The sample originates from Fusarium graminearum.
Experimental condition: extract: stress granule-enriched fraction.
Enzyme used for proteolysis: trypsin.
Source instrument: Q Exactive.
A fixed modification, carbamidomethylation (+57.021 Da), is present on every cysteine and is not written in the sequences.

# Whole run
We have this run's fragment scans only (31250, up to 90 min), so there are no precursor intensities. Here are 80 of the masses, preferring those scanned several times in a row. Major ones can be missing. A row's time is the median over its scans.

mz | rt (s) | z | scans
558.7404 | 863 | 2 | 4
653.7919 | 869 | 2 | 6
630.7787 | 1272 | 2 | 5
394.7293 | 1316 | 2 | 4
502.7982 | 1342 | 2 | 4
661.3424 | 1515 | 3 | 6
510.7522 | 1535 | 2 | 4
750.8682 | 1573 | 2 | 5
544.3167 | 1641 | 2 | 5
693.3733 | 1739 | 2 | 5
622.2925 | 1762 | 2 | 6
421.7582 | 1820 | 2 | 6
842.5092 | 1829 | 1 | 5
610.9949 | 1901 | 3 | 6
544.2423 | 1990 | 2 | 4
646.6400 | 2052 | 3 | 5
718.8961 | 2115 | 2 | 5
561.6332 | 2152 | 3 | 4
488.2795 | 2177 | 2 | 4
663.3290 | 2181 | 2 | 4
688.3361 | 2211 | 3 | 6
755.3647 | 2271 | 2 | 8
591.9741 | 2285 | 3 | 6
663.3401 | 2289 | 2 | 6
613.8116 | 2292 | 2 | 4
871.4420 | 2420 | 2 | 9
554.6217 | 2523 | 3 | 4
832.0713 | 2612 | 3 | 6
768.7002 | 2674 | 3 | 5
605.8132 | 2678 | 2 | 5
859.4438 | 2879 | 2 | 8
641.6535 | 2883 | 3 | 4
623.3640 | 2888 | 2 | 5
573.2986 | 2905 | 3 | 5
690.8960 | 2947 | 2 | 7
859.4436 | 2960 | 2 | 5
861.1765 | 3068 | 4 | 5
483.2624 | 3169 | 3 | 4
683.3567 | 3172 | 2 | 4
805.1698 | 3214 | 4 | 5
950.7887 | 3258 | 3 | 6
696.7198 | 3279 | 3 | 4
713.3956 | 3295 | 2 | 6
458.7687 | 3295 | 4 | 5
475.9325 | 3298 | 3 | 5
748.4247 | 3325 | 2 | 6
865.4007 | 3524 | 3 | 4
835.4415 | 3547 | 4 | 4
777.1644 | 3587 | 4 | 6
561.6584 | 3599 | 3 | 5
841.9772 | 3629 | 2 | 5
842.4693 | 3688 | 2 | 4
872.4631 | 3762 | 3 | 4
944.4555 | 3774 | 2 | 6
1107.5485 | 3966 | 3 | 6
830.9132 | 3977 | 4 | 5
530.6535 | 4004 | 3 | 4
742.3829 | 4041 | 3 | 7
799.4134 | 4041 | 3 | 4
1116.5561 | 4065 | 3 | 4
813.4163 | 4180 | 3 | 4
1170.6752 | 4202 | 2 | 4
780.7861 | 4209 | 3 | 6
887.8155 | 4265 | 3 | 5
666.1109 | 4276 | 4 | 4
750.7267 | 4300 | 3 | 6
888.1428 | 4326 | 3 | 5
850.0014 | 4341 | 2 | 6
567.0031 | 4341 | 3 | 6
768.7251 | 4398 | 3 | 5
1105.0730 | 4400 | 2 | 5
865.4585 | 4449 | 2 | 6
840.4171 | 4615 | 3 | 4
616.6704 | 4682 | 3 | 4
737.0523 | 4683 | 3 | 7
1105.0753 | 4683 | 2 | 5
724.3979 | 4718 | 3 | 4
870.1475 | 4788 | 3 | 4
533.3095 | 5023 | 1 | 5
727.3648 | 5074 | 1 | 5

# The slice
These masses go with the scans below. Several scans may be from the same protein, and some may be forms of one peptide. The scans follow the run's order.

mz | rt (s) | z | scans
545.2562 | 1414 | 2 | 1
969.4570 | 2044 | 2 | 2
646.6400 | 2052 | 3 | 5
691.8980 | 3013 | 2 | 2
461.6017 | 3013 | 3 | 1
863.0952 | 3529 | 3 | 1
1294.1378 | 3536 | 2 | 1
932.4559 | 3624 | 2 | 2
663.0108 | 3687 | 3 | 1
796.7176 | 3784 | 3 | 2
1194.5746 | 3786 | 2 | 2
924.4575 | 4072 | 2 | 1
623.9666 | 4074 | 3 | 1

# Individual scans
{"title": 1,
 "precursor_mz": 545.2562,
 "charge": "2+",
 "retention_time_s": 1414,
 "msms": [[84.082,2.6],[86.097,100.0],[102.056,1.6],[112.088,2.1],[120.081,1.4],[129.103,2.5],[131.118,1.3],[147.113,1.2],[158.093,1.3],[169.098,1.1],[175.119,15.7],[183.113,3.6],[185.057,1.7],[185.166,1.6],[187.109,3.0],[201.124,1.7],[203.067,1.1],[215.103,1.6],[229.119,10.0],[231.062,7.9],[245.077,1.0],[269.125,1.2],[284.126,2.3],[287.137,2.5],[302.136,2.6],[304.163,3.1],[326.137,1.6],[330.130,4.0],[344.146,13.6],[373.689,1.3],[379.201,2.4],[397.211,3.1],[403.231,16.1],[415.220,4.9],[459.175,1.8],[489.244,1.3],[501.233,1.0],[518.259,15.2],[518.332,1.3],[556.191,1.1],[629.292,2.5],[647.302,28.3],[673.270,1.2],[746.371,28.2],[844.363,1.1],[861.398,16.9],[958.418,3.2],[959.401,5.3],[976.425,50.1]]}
Leading candidate: LN(deam)DVEDVER - 99%
Source protein: Inorganic pyrophosphatase (FGRAMPH1_01T01267, A0A1C3YI53, Gibberella zeae)
Fragment assignments: 86.097 imm(L/I), 102.056 imm(E), 112.088 imm(R-NH3), 158.093 y1-NH3, 175.119 y1, 187.109 internal-DV-CO, 201.124 a2, 203.067 internal-N(deam)D-CO, 215.103 internal-DV, 229.119 b2, 231.062 internal-N(deam)D, 245.077 internal-ED, 287.137 y2-NH3, 304.163 y2, 326.137 b3-H2O, 330.130 internal-N(deam)DV, 344.146 b3, 373.689 y6²⁺, 403.231 y3, 459.175 internal-N(deam)DVE, 501.233 y4-NH3, 518.259 y4, 629.292 y5-H2O, 647.302 y5, 746.371 y6, 844.363 y7-NH3, 861.398 y7, 958.418 y8-H2O, 959.401 y8-NH3, 976.425 y8

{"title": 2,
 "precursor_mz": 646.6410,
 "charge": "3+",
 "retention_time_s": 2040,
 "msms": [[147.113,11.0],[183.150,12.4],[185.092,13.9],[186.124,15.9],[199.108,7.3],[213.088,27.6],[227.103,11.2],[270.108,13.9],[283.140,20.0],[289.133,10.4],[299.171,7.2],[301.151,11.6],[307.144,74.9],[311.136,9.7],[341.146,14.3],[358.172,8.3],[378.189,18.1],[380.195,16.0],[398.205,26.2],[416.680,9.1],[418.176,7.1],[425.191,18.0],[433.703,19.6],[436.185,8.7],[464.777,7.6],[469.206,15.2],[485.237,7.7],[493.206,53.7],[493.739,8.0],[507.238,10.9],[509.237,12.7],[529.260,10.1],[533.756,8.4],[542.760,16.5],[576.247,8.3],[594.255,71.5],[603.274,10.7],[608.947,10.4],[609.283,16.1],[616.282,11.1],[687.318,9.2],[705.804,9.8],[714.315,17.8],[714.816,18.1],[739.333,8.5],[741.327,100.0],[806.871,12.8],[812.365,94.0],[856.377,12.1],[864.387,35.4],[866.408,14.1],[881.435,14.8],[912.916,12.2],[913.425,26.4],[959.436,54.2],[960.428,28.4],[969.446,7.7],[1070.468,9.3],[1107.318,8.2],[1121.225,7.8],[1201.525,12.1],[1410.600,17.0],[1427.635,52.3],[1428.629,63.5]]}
Leading candidate: IPDGKPENQFAFTGECK - 99%
Source protein: Inorganic pyrophosphatase (FGRAMPH1_01T01267, A0A1C3YI53, Gibberella zeae)
Fragment assignments: 147.113 y1, 183.150 a2, 185.092 internal-PD-CO, 186.124 internal-GK, 199.108 internal-PE-CO, 213.088 internal-PD, 227.103 internal-PE, 270.108 internal-PDG, 289.133 y2-H2O, 301.151 internal-DGK, 307.144 y2, 341.146 internal-PEN, 398.205 internal-PDGK, 418.176 y3-H2O, 436.185 y3, 469.206 internal-PENQ, 493.206 y4, 576.247 y5-H2O, 594.255 y5, 608.947 y16³⁺, 609.283 y16³⁺ 13C, 705.804 y12-NH3²⁺, 714.315 y12²⁺, 714.816 y12²⁺ 13C, 741.327 y6, 806.871 y14²⁺, 812.365 y7, 864.387 y15²⁺, 912.916 y16²⁺, 913.425 y16²⁺ 13C, 959.436 y8, 1070.468 y9-NH3, 1201.525 y10, 1410.600 y12-NH3, 1427.635 y12, 1428.629 y12 13C

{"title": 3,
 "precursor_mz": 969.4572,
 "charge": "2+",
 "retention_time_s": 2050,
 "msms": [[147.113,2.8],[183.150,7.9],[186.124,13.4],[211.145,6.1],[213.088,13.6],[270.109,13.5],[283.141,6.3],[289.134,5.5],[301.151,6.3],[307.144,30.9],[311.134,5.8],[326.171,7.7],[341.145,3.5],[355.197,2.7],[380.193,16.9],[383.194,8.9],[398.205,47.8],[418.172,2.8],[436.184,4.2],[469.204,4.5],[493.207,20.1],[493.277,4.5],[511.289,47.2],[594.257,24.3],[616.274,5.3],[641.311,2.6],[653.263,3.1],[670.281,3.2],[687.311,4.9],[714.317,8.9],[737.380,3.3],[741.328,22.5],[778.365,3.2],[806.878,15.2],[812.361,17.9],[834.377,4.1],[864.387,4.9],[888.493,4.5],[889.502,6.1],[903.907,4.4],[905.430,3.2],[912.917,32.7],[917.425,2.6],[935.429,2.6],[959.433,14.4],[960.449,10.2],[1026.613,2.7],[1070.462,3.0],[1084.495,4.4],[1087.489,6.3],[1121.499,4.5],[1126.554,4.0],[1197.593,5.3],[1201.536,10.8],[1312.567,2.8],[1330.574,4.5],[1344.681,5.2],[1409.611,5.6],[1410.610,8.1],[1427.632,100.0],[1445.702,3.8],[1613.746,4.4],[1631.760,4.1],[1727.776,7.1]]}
Same neutral mass as scan 2, at another charge and at about the same time. Recurring here: that scan's y7, y8, y10, y12, y12²⁺, y14²⁺, y15²⁺ and y16²⁺.
Leading candidate: IPDGKPENQFAFTGECK - 99%
Source protein: Inorganic pyrophosphatase (FGRAMPH1_01T01267, A0A1C3YI53, Gibberella zeae)
Fragment assignments: 147.113 y1, 183.150 a2, 186.124 internal-GK, 211.145 b2, 213.088 internal-PD, 270.109 internal-PDG, 289.134 y2-H2O, 301.151 internal-DGK, 307.144 y2, 326.171 b3, 341.145 internal-PEN, 355.197 a4, 383.194 b4, 398.205 internal-PDGK, 418.172 y3-H2O, 436.184 y3, 469.204 internal-PENQ, 493.207 y4, 493.277 b5-H2O, 511.289 b5, 594.257 y5, 616.274 internal-PENQF, 687.311 internal-PENQFA, 714.317 y12²⁺, 737.380 b7, 741.328 y6, 778.365 y13²⁺, 806.878 y14²⁺, 812.361 y7, 864.387 y15²⁺, 903.907 y16-H2O²⁺, 912.917 y16²⁺, 959.433 y8, 960.449 precursor-H2O²⁺, 1070.462 y9-NH3, 1087.489 y9, 1126.554 b10, 1197.593 b11, 1201.536 y10, 1312.567 y11-H2O, 1330.574 y11, 1409.611 y12-H2O, 1410.610 y12-NH3, 1427.632 y12, 1445.702 b13, 1613.746 b15-H2O, 1631.760 b15, 1727.776 y15

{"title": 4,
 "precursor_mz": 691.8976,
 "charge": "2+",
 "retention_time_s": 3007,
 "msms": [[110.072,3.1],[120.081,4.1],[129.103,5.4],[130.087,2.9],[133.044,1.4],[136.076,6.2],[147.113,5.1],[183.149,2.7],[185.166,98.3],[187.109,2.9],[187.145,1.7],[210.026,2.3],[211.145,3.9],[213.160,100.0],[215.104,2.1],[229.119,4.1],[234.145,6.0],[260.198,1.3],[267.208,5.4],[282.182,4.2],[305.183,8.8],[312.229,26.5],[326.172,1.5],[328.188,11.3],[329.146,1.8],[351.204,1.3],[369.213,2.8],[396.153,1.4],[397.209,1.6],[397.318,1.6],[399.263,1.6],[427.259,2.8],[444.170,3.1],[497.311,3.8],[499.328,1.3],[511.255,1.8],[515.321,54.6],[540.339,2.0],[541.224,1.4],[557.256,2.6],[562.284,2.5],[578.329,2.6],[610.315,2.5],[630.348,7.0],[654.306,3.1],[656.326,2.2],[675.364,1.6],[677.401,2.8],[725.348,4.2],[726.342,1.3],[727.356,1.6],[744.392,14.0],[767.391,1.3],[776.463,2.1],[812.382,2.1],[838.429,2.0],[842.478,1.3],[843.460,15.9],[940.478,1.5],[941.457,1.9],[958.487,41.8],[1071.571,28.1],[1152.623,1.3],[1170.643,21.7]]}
Leading candidate: VIVIDVNDPLASK - 99%
Source protein: Inorganic pyrophosphatase (FGRAMPH1_01T01267, A0A1C3YI53, Gibberella zeae)
Fragment assignments: 129.103 y1-H2O, 130.087 y1-NH3, 147.113 y1, 183.149 internal-PL-CO, 185.166 a2, 187.109 internal-DV-CO, 211.145 internal-PL, 213.160 b2, 215.104 internal-DV, 229.119 internal-ID, 234.145 y2, 282.182 internal-PLA, 305.183 y3, 312.229 b3, 326.172 internal-DPL, 328.188 internal-VID, 329.146 internal-DVN, 369.213 internal-PLAS, 397.209 internal-DPLA, 427.259 internal-VIDV, 497.311 y5-H2O, 515.321 y5, 540.339 b5, 630.348 y6, 744.392 y7, 843.460 y8, 940.478 y9-H2O, 941.457 y9-NH3, 958.487 y9, 1071.571 y10, 1152.623 y11-H2O, 1170.643 y11

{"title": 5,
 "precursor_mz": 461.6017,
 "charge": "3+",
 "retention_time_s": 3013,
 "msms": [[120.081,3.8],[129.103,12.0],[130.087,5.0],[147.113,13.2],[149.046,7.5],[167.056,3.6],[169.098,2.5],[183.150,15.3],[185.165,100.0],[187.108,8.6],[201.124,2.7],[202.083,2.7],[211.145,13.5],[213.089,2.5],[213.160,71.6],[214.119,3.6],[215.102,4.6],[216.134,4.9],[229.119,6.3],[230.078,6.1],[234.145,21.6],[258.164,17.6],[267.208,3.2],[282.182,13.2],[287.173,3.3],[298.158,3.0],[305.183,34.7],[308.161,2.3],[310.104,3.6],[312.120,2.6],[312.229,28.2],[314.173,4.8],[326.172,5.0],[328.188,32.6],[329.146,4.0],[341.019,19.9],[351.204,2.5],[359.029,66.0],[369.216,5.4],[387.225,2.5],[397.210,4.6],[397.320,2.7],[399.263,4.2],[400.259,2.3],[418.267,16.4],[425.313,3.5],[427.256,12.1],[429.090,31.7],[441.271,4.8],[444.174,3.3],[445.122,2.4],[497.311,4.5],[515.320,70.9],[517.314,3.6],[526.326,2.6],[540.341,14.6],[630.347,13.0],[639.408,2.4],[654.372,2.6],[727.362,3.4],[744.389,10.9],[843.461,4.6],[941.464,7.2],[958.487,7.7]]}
The same neutral mass as scan 4, at another charge and at about the same time. Shared peaks include that scan's y1, y2, y3, y5, y6, y7, y8 and y9.
Leading candidate: VIVIDVNDPLASK - 99%
Source protein: Inorganic pyrophosphatase (FGRAMPH1_01T01267, A0A1C3YI53, Gibberella zeae)
Fragment assignments: 129.103 y1-H2O, 130.087 y1-NH3, 147.113 y1, 183.150 internal-PL-CO, 185.165 a2, 187.108 internal-DV-CO, 201.124 y4-NH3²⁺, 202.083 internal-ND-CO, 211.145 internal-PL, 213.089 internal-DP, 213.160 b2, 214.119 internal-VN, 215.102 internal-DV, 216.134 y2-H2O, 229.119 internal-ID, 230.078 internal-ND, 234.145 y2, 258.164 y5²⁺, 282.182 internal-PLA, 287.173 y3-H2O, 305.183 y3, 312.229 b3, 326.172 internal-DPL, 328.188 internal-VID, 329.146 internal-DVN, 369.216 internal-PLAS, 397.210 internal-DPLA, 397.320 a4, 400.259 y4-H2O, 418.267 y4, 425.313 b4, 427.256 internal-VIDV, 441.271 internal-IVID, 444.174 internal-DVND, 497.311 y5-H2O, 515.320 y5, 540.341 b5, 630.347 y6, 639.408 b6, 727.362 y7-NH3, 744.389 y7, 843.461 y8, 941.464 y9-NH3, 958.487 y9

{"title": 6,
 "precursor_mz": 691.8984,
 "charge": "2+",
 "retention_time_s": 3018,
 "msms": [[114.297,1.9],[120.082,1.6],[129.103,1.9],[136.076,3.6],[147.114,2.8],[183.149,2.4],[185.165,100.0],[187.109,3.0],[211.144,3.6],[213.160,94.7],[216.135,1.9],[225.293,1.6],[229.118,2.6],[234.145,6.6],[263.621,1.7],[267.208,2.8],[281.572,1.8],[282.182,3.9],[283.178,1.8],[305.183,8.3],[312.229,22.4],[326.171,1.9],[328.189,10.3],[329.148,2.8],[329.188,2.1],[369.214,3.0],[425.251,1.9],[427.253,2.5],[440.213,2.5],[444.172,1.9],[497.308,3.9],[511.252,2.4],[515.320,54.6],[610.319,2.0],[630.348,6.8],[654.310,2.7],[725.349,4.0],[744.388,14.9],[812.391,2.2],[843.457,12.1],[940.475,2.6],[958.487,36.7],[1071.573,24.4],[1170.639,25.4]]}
Same neutral mass as scan 5, at another charge and at about the same time. The peaks in common include that scan's y1, y2, y3, y5, y6, y7, y8 and y9.
Leading candidate: VIVIDVNDPLASK - 99%
Source protein: Inorganic pyrophosphatase (FGRAMPH1_01T01267, A0A1C3YI53, Gibberella zeae)
Fragment assignments: 129.103 y1-H2O, 147.114 y1, 183.149 internal-PL-CO, 185.165 a2, 211.144 internal-PL, 213.160 b2, 216.135 y2-H2O, 229.118 internal-ID, 234.145 y2, 282.182 internal-PLA, 305.183 y3, 312.229 b3, 326.171 internal-DPL, 328.189 internal-VID, 329.148 internal-DVN, 369.214 internal-PLAS, 427.253 internal-VIDV, 440.213 internal-NDPL, 444.172 internal-DVND, 497.308 y5-H2O, 515.320 y5, 630.348 y6, 744.388 y7, 843.457 y8, 940.475 y9-H2O, 958.487 y9, 1071.573 y10, 1170.639 y11

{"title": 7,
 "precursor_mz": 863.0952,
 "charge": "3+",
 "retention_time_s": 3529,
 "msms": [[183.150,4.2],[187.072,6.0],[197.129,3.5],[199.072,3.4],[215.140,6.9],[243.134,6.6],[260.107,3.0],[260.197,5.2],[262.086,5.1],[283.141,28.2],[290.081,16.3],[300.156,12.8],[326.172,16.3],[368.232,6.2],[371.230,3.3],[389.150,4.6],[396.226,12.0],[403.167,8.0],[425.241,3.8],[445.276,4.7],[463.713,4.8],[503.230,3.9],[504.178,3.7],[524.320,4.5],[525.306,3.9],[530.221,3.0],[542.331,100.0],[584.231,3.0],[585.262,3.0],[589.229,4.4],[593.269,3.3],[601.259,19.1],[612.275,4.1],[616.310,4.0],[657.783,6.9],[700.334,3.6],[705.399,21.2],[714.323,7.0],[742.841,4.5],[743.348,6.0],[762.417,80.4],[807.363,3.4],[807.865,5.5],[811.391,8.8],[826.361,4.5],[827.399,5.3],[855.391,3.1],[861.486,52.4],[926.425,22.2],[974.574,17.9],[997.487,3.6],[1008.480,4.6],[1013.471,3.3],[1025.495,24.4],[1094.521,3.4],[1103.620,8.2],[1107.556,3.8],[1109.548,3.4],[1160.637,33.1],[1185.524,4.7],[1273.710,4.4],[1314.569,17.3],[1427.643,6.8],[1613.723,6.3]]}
Leading candidate: AKGDNDPLDVCEIGELVGYPGQIK - 99%
Source protein: Inorganic pyrophosphatase (FGRAMPH1_01T01267, A0A1C3YI53, Gibberella zeae)
Fragment assignments: 187.072 internal-GE, 215.140 internal-EI-CO, 243.134 internal-EI, 260.107 internal-VC, 260.197 y2, 262.086 internal-CE-CO, 283.141 internal-PGQ, 290.081 internal-CE, 300.156 internal-EIG, 326.172 internal-DPL, 371.230 y3-NH3, 389.150 internal-VCE, 396.226 internal-PGQI, 403.167 internal-CEI, 425.241 internal-PLDV, 445.276 y4, 463.713 b9²⁺, 504.178 internal-DVCE, 525.306 y5-NH3, 542.331 y5, 584.231 b6-NH3, 593.269 b11²⁺, 601.259 b6, 657.783 b12²⁺, 705.399 y6, 714.323 b13²⁺, 742.841 b14²⁺, 743.348 b14²⁺ 13C, 762.417 y7, 807.363 b15²⁺, 807.865 b15²⁺ 13C, 811.391 b8, 855.391 b16-NH3²⁺, 861.486 y8, 926.425 b9, 974.574 y9, 1008.480 b10-NH3, 1025.495 b10, 1103.620 y10, 1160.637 y11, 1185.524 b11, 1273.710 y12, 1314.569 b12, 1427.643 b13, 1613.723 b15

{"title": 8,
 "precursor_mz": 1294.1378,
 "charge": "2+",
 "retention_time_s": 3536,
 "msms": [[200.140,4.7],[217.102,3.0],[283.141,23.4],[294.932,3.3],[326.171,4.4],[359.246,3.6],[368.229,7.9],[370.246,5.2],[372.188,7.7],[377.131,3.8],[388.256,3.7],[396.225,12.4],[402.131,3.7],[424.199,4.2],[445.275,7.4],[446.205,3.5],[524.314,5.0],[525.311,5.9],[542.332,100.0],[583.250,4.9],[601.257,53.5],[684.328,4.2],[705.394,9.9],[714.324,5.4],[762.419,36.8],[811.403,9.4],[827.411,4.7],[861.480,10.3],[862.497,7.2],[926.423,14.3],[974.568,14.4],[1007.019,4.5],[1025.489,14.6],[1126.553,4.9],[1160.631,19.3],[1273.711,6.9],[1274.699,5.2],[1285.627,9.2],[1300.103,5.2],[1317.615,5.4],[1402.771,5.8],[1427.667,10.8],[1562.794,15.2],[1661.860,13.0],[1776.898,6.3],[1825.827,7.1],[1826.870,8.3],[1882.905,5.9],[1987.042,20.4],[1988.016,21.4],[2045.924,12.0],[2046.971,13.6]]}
The same neutral mass as scan 7, at another charge and at about the same time. Shared peaks include scan 7's y4, y5, y6, y7, y8, y9, y11 and y12.
Leading candidate: AKGDNDPLDVCEIGELVGYPGQIK - 99%
Source protein: Inorganic pyrophosphatase (FGRAMPH1_01T01267, A0A1C3YI53, Gibberella zeae)
Fragment assignments: 200.140 b2, 283.141 internal-PGQ, 326.171 internal-DPL, 370.246 y3-H2O, 372.188 b4, 388.256 y3, 396.225 internal-PGQI, 445.275 y4, 446.205 internal-YPGQ, 525.311 y5-NH3, 542.332 y5, 583.250 b6-H2O, 601.257 b6, 705.394 y6, 714.324 b13²⁺, 762.419 y7, 811.403 b8, 861.480 y8, 926.423 b9, 974.568 y9, 1025.489 b10, 1160.631 y11, 1273.711 y12, 1285.627 precursor-NH3²⁺, 1402.771 y13, 1427.667 b13, 1562.794 y14, 1661.860 y15, 1776.898 y16, 1882.905 b18, 1987.042 y18, 2045.924 b19

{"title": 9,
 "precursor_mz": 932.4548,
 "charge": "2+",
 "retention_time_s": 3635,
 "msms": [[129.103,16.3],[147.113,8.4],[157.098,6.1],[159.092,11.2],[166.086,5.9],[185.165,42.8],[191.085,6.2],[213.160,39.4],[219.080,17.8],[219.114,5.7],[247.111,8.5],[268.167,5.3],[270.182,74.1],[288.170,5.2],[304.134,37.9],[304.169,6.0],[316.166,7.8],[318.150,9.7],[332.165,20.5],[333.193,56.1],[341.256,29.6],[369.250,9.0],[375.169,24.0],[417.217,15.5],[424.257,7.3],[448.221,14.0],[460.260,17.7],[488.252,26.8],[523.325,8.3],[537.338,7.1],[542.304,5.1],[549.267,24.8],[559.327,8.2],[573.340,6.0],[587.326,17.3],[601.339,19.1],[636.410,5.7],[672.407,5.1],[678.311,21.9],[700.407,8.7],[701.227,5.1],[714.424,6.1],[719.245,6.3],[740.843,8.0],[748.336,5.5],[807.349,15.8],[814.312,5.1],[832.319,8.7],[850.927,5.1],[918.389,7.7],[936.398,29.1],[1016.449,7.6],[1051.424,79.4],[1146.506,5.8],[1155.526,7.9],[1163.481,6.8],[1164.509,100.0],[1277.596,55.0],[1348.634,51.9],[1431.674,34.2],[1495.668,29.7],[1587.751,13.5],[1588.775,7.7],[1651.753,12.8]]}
Leading candidate: VLGVM(ox)ALLDEEETDWK - 99%
Source protein: Inorganic pyrophosphatase (FGRAMPH1_01T01267, A0A1C3YI53, Gibberella zeae)
Fragment assignments: 129.103 y1-H2O, 147.113 y1, 157.098 internal-GV, 159.092 imm(W), 185.165 a2, 191.085 internal-M(ox)A-CO, 213.160 b2, 219.080 internal-M(ox)A, 247.111 internal-VM(ox), 270.182 b3, 304.134 internal-GVM(ox), 316.166 y2-NH3, 318.150 internal-VM(ox)A, 332.165 internal-M(ox)AL, 333.193 y2, 341.256 a4, 369.250 b4, 375.169 internal-GVM(ox)A, 417.217 internal-LGVM(ox), 448.221 y3, 523.325 b6-CH4SO, 549.267 y4, 559.327 a6, 587.326 b6, 636.410 b7-CH4SO, 678.311 y5, 700.407 b7, 748.336 y12²⁺, 807.349 y6, 918.389 y7-H2O, 936.398 y7, 1051.424 y8, 1146.506 y9-H2O, 1164.509 y9, 1277.596 y10, 1348.634 y11, 1431.674 y12-CH4SO, 1495.668 y12, 1587.751 y14-CH4SO, 1651.753 y14

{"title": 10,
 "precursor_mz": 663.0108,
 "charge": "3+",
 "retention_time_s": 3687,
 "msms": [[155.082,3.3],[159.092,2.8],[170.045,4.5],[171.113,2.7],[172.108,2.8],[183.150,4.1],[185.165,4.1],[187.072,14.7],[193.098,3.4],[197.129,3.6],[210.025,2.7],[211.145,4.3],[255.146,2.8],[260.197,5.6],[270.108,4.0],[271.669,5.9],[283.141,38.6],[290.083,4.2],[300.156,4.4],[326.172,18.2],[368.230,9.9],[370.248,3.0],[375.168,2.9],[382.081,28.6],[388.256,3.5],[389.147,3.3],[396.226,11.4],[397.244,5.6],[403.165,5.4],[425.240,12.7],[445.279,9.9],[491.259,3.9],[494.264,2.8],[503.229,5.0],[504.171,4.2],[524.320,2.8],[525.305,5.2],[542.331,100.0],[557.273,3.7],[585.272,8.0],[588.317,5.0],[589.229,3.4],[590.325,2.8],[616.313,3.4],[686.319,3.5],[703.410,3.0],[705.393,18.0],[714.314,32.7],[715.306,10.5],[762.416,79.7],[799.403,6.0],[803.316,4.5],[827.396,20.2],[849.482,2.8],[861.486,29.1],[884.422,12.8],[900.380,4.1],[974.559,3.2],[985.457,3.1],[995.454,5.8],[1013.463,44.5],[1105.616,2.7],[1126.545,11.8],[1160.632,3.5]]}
Against scan 8, this peptide measures about 600.25 Da lighter. Recurring here: that scan's y3, y4, y5, y6, y7, y8 and y11. Moved by the same mass: that scan's b8 to 211.145 (b2 here), b9 to 326.172 (b3 here), b10 to 425.240 (b4 here).
Leading candidate: PLDVCEIGELVGYPGQIK - 99%
Source protein: Inorganic pyrophosphatase (FGRAMPH1_01T01267, A0A1C3YI53, Gibberella zeae)
Fragment assignments: 155.082 internal-PG, 171.113 internal-IG, 183.150 a2, 187.072 internal-GE, 211.145 b2, 260.197 y2, 271.669 y5²⁺, 283.141 internal-PGQ, 290.083 internal-CE, 300.156 internal-EIG, 326.172 b3, 370.248 y3-H2O, 375.168 internal-GYPG, 388.256 y3, 389.147 internal-VCE, 396.226 internal-PGQI, 397.244 a4, 403.165 internal-CEI, 425.240 b4, 445.279 y4, 525.305 y5-NH3, 542.331 y5, 557.273 a5, 585.272 b5, 686.319 a6, 705.393 y6, 714.314 b6, 762.416 y7, 799.403 a7, 827.396 b7, 861.486 y8, 884.422 b8, 995.454 b9-H2O, 1013.463 b9, 1126.545 b10, 1160.632 y11

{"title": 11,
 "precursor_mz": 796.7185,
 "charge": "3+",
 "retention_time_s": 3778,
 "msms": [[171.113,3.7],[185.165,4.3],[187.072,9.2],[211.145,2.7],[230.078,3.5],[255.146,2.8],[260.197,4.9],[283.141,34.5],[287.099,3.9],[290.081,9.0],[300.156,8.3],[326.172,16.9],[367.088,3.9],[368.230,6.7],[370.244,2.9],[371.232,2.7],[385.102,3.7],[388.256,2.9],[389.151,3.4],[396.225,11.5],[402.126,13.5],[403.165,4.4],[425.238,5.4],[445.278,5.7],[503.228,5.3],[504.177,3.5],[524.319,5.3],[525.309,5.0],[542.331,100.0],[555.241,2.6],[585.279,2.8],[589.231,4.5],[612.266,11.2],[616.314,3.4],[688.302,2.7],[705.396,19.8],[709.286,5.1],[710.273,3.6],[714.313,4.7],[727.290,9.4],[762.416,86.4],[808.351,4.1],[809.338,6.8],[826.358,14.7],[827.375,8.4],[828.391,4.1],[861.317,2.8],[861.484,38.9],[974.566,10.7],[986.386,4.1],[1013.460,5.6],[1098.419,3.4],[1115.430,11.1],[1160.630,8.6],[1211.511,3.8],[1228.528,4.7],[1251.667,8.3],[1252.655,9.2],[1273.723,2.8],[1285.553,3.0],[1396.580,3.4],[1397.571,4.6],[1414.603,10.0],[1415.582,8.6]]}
Compared with scan 8, the neutral mass is about 199.13 Da lighter. The peaks in common include scan 8's y4, y5, y6, y7, y8, y9, y11 and y12. Shifted by that mass: that scan's b6 to 402.126 (b4 here), b8 to 612.266 (b6 here), b9 to 727.290 (b7 here), b10 to 826.358 (b8 here), b13 to 1228.528 (b11 here).
Leading candidate: GDNDPLDVCEIGELVGYPGQIK - 99%
Source protein: Inorganic pyrophosphatase (FGRAMPH1_01T01267, A0A1C3YI53, Gibberella zeae)
Fragment assignments: 171.113 internal-IG, 187.072 internal-GE, 211.145 internal-PL, 230.078 internal-DN, 260.197 y2, 283.141 internal-PGQ, 287.099 b3, 290.081 internal-CE, 300.156 internal-EIG, 326.172 internal-DPL, 370.244 y3-H2O, 371.232 y3-NH3, 385.102 b4-NH3, 388.256 y3, 389.151 internal-VCE, 396.225 internal-PGQI, 402.126 b4, 403.165 internal-CEI, 425.238 internal-PLDV, 445.278 y4, 504.177 internal-DVCE, 525.309 y5-NH3, 542.331 y5, 612.266 b6, 705.396 y6, 709.286 b7-H2O, 710.273 b7-NH3, 714.313 internal-PLDVCE, 727.290 b7, 762.416 y7, 808.351 b8-H2O, 809.338 b8-NH3, 826.358 b8, 861.484 y8, 974.566 y9, 986.386 b9, 1098.419 b10-NH3, 1115.430 b10, 1160.630 y11, 1228.528 b11, 1273.723 y12, 1285.553 b12, 1396.580 b13-H2O, 1397.571 b13-NH3

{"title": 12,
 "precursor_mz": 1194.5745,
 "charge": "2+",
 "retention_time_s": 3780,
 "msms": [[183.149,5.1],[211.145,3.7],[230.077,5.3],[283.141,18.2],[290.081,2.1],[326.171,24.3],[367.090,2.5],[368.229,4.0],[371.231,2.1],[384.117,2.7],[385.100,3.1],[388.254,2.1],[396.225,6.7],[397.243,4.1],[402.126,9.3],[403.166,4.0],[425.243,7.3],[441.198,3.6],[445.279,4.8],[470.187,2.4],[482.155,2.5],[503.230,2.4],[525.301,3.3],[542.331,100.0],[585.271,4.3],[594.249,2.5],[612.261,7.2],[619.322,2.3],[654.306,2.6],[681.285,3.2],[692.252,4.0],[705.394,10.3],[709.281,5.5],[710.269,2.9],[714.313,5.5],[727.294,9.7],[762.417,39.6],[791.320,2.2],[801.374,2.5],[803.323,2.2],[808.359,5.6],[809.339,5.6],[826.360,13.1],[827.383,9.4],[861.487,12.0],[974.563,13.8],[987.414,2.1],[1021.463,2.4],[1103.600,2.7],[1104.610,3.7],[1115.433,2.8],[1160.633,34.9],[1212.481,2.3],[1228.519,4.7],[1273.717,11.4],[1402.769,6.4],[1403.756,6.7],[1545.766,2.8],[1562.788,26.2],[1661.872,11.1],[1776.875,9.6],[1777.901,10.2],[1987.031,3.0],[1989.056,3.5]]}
The same neutral mass as scan 11, at another charge and at about the same time. Recurring here: that scan's y4, y5, y6, y7, y8, y9, y11 and y12.
Leading candidate: GDNDPLDVCEIGELVGYPGQIK - 99%
Source protein: Inorganic pyrophosphatase (FGRAMPH1_01T01267, A0A1C3YI53, Gibberella zeae)
Fragment assignments: 183.149 internal-PL-CO, 211.145 internal-PL, 230.077 internal-DN, 283.141 internal-PGQ, 290.081 internal-CE, 326.171 internal-DPL, 371.231 y3-NH3, 384.117 b4-H2O, 385.100 b4-NH3, 388.254 y3, 396.225 internal-PGQI, 402.126 b4, 403.166 internal-CEI, 425.243 internal-PLDV, 441.198 internal-DPLD, 445.279 y4, 482.155 b5-NH3, 525.301 y5-NH3, 542.331 y5, 585.271 internal-PLDVC, 594.249 b6-H2O, 612.261 b6, 705.394 y6, 709.281 b7-H2O, 710.269 b7-NH3, 714.313 internal-PLDVCE, 727.294 b7, 762.417 y7, 808.359 b8-H2O, 809.339 b8-NH3, 826.360 b8, 861.487 y8, 974.563 y9, 1103.600 y10, 1104.610 y10 13C, 1115.433 b10, 1160.633 y11, 1228.519 b11, 1273.717 y12, 1402.769 y13, 1545.766 y14-NH3, 1562.788 y14, 1661.872 y15, 1776.875 y16, 1987.031 y18

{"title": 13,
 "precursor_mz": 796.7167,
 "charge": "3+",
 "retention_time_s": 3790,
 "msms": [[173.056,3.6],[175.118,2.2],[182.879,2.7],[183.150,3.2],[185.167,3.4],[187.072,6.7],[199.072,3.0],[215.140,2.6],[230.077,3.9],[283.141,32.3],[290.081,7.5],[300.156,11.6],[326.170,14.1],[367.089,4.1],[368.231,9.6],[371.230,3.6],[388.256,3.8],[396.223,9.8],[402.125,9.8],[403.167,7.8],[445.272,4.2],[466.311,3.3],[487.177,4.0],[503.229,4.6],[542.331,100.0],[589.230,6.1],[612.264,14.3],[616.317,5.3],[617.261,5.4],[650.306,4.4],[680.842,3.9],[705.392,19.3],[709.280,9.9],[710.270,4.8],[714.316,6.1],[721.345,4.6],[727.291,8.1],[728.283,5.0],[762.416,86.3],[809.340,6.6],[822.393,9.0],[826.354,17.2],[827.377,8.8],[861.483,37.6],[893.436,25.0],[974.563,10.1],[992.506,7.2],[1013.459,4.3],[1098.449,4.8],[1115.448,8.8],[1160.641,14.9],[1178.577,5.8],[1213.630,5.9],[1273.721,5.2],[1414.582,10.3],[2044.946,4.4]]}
The same precursor as scan 11 and at about the same time. Shared peaks include that scan's y4, y5, y6, y7, y8, y9, y11 and y12.
Leading candidate: GDNDPLDVCEIGELVGYPGQIK - 99%
Source protein: Inorganic pyrophosphatase (FGRAMPH1_01T01267, A0A1C3YI53, Gibberella zeae)
Fragment assignments: 173.056 b2, 187.072 internal-GE, 230.077 internal-DN, 283.141 internal-PGQ, 290.081 internal-CE, 300.156 internal-EIG, 326.170 internal-DPL, 371.230 y3-NH3, 388.256 y3, 396.223 internal-PGQI, 402.125 b4, 403.167 internal-CEI, 445.272 y4, 542.331 y5, 612.264 b6, 705.392 y6, 709.280 b7-H2O, 710.270 b7-NH3, 714.316 internal-PLDVCE, 727.291 b7, 762.416 y7, 809.340 b8-NH3, 826.354 b8, 861.483 y8, 974.563 y9, 1115.448 b10, 1160.641 y11, 1273.721 y12, 1414.582 b13

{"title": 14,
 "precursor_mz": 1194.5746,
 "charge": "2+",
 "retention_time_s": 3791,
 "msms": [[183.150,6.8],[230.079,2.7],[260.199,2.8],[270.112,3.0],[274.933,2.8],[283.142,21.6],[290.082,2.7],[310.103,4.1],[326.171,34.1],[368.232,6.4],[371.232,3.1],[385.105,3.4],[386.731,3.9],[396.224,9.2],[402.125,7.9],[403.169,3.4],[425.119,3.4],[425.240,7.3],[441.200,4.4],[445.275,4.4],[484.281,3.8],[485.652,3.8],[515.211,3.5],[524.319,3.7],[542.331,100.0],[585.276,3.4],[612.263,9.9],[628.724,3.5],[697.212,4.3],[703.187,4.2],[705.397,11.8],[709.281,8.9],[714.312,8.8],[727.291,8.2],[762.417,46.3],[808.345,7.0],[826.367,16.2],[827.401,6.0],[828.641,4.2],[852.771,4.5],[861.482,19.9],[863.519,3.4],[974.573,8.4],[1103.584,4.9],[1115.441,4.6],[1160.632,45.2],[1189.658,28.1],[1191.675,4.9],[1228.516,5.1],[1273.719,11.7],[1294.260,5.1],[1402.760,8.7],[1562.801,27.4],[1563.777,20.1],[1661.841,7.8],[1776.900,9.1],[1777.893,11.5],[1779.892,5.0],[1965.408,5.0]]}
The same precursor as scan 12 and at about the same time. Recurring here: that scan's y8, y9, y11, y12, y13, y14, y15 and y16.
Leading candidate: GDNDPLDVCEIGELVGYPGQIK - 99%
Source protein: Inorganic pyrophosphatase (FGRAMPH1_01T01267, A0A1C3YI53, Gibberella zeae)
Fragment assignments: 230.079 internal-DN, 260.199 y2, 283.142 internal-PGQ, 290.082 internal-CE, 326.171 internal-DPL, 371.232 y3-NH3, 385.105 b4-NH3, 396.224 internal-PGQI, 402.125 b4, 425.240 internal-PLDV, 441.200 internal-DPLD, 445.275 y4, 542.331 y5, 585.276 internal-PLDVC, 612.263 b6, 705.397 y6, 709.281 b7-H2O, 714.312 internal-PLDVCE, 727.291 b7, 762.417 y7, 808.345 b8-H2O, 826.367 b8, 861.482 y8, 974.573 y9, 1115.441 b10, 1160.632 y11, 1228.516 b11, 1273.719 y12, 1402.760 y13, 1562.801 y14, 1661.841 y15, 1776.900 y16, 1777.893 y16 13C

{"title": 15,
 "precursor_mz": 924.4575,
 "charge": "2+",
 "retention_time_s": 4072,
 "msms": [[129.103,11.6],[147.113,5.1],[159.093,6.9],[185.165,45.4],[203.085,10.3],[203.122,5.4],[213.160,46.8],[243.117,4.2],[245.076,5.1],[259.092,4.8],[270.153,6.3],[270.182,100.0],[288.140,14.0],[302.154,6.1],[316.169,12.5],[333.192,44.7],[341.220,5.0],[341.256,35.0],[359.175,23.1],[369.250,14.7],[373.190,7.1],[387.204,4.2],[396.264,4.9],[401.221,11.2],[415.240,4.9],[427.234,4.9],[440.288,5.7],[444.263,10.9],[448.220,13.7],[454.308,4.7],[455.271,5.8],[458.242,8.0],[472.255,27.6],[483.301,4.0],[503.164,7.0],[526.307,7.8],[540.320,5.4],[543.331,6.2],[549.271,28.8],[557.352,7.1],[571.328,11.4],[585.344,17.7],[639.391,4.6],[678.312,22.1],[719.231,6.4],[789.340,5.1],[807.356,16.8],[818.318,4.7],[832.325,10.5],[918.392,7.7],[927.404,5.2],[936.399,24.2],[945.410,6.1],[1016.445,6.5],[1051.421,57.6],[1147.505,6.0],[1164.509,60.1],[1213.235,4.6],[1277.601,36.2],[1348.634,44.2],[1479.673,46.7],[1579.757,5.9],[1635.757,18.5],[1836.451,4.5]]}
Compared with scan 9, this peptide measures about 15.99 Da lighter. The peaks in common include scan 9's y4, y5, y6, y7, y8, y9, y10 and y11. Shifted by that mass: scan 9's b6 to 571.328, y12 to 1479.673, y14 to 1635.757.
Leading candidate: VLGVMALLDEEETDWK - 99%
Source protein: Inorganic pyrophosphatase (FGRAMPH1_01T01267, A0A1C3YI53, Gibberella zeae)
Fragment assignments: 129.103 y1-H2O, 147.113 y1, 159.093 imm(W), 185.165 a2, 203.085 internal-MA, 213.160 b2, 245.076 internal-DE, 259.092 internal-EE, 270.182 b3, 288.140 internal-GVM, 302.154 internal-VMA, 316.169 y2-NH3, 333.192 y2, 341.256 a4, 359.175 internal-GVMA, 369.250 b4, 401.221 internal-LGVM, 415.240 internal-VMAL, 448.220 y3, 503.164 internal-DEEE, 543.331 a6, 549.271 y4, 571.328 b6, 678.312 y5, 789.340 y6-H2O, 807.356 y6, 918.392 y7-H2O, 936.399 y7, 1051.421 y8, 1164.509 y9, 1277.601 y10, 1348.634 y11, 1479.673 y12, 1635.757 y14

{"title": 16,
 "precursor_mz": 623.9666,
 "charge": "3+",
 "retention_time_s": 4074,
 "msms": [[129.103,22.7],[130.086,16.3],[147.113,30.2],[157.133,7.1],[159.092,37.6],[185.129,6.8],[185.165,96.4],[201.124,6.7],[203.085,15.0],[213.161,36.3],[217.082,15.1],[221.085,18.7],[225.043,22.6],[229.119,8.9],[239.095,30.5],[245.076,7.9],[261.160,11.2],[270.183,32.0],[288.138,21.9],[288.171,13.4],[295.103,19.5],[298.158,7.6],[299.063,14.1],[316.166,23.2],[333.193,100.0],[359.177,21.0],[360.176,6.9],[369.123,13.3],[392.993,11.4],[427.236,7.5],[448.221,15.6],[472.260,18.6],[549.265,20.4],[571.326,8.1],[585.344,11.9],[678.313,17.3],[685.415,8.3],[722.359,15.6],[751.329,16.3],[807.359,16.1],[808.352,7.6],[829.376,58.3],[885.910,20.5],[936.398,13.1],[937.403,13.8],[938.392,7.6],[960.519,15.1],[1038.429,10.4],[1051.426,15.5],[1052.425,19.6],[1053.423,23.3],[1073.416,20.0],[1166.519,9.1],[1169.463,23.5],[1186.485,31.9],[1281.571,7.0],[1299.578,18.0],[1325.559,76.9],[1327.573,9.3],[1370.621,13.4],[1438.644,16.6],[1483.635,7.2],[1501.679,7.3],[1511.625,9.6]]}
Relative to scan 15, the neutral mass is about 21.98 Da heavier. Recurring here: that scan's b6, y1, y2, y3, y4, y5, y6 and y7. Shifted by that mass: that scan's y8 to 1073.416, y9 to 1186.485, y10 to 1299.578, y11 to 1370.621.
Leading candidate: VLGVMALLDEEETDWK with a sodium ion in place of a proton (+21.982 Da); the site is not settled - 90%
Source protein: Inorganic pyrophosphatase (FGRAMPH1_01T01267, A0A1C3YI53, Gibberella zeae)
Fragment assignments: 129.103 y1-H2O, 130.086 y1-NH3, 147.113 y1, 157.133 internal-AL-CO, 159.092 imm(W), 185.129 internal-AL, 185.165 a2, 203.085 internal-MA, 213.161 b2, 217.082 internal-TD, 270.183 b3, 288.138 internal-GVM, 316.166 y2-NH3, 333.193 y2, 359.177 internal-GVMA, 448.221 y3, 549.265 y4, 571.326 b6, 678.313 y5, 751.329 y12²⁺, 807.359 y6, 829.376 y14²⁺, 885.910 y15²⁺, 936.398 y7, 937.403 y7 13C, 1073.416 y8, 1169.463 y9-NH3, 1186.485 y9, 1281.571 y10-H2O, 1299.578 y10, 1370.621 y11, 1483.635 y12-H2O

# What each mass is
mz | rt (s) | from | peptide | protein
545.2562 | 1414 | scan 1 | LN(deam)DVEDVER | Inorganic pyrophosphatase (A0A1C3YI53)
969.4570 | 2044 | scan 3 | IPDGKPENQFAFTGECK | Inorganic pyrophosphatase (A0A1C3YI53)
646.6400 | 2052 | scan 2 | IPDGKPENQFAFTGECK | Inorganic pyrophosphatase (A0A1C3YI53)
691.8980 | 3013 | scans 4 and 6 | VIVIDVNDPLASK | Inorganic pyrophosphatase (A0A1C3YI53)
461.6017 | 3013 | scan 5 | VIVIDVNDPLASK | Inorganic pyrophosphatase (A0A1C3YI53)
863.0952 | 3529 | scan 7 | AKGDNDPLDVCEIGELVGYPGQIK | Inorganic pyrophosphatase (A0A1C3YI53)
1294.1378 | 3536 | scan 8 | AKGDNDPLDVCEIGELVGYPGQIK | Inorganic pyrophosphatase (A0A1C3YI53)
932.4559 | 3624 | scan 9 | VLGVM(ox)ALLDEEETDWK | Inorganic pyrophosphatase (A0A1C3YI53)
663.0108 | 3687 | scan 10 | PLDVCEIGELVGYPGQIK | Inorganic pyrophosphatase (A0A1C3YI53)
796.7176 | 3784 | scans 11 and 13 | GDNDPLDVCEIGELVGYPGQIK | Inorganic pyrophosphatase (A0A1C3YI53)
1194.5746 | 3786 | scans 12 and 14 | GDNDPLDVCEIGELVGYPGQIK | Inorganic pyrophosphatase (A0A1C3YI53)
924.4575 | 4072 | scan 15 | VLGVMALLDEEETDWK | Inorganic pyrophosphatase (A0A1C3YI53)
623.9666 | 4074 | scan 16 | VLGVMALLDEEETDWK plus a sodium ion in place of a proton (+21.982 Da), site not determined | Inorganic pyrophosphatase (A0A1C3YI53)

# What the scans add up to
- Scans 1, 2, 3, 4, 5, 6, 7, 8, 9, 10, 11, 12, 13, 14, 15 and 16: 7 peptides of Inorganic pyrophosphatase (FGRAMPH1_01T01267, A0A1C3YI53, Gibberella zeae). These scans cover residues 222-245, 249-286 and 304-320 of its 397 residues.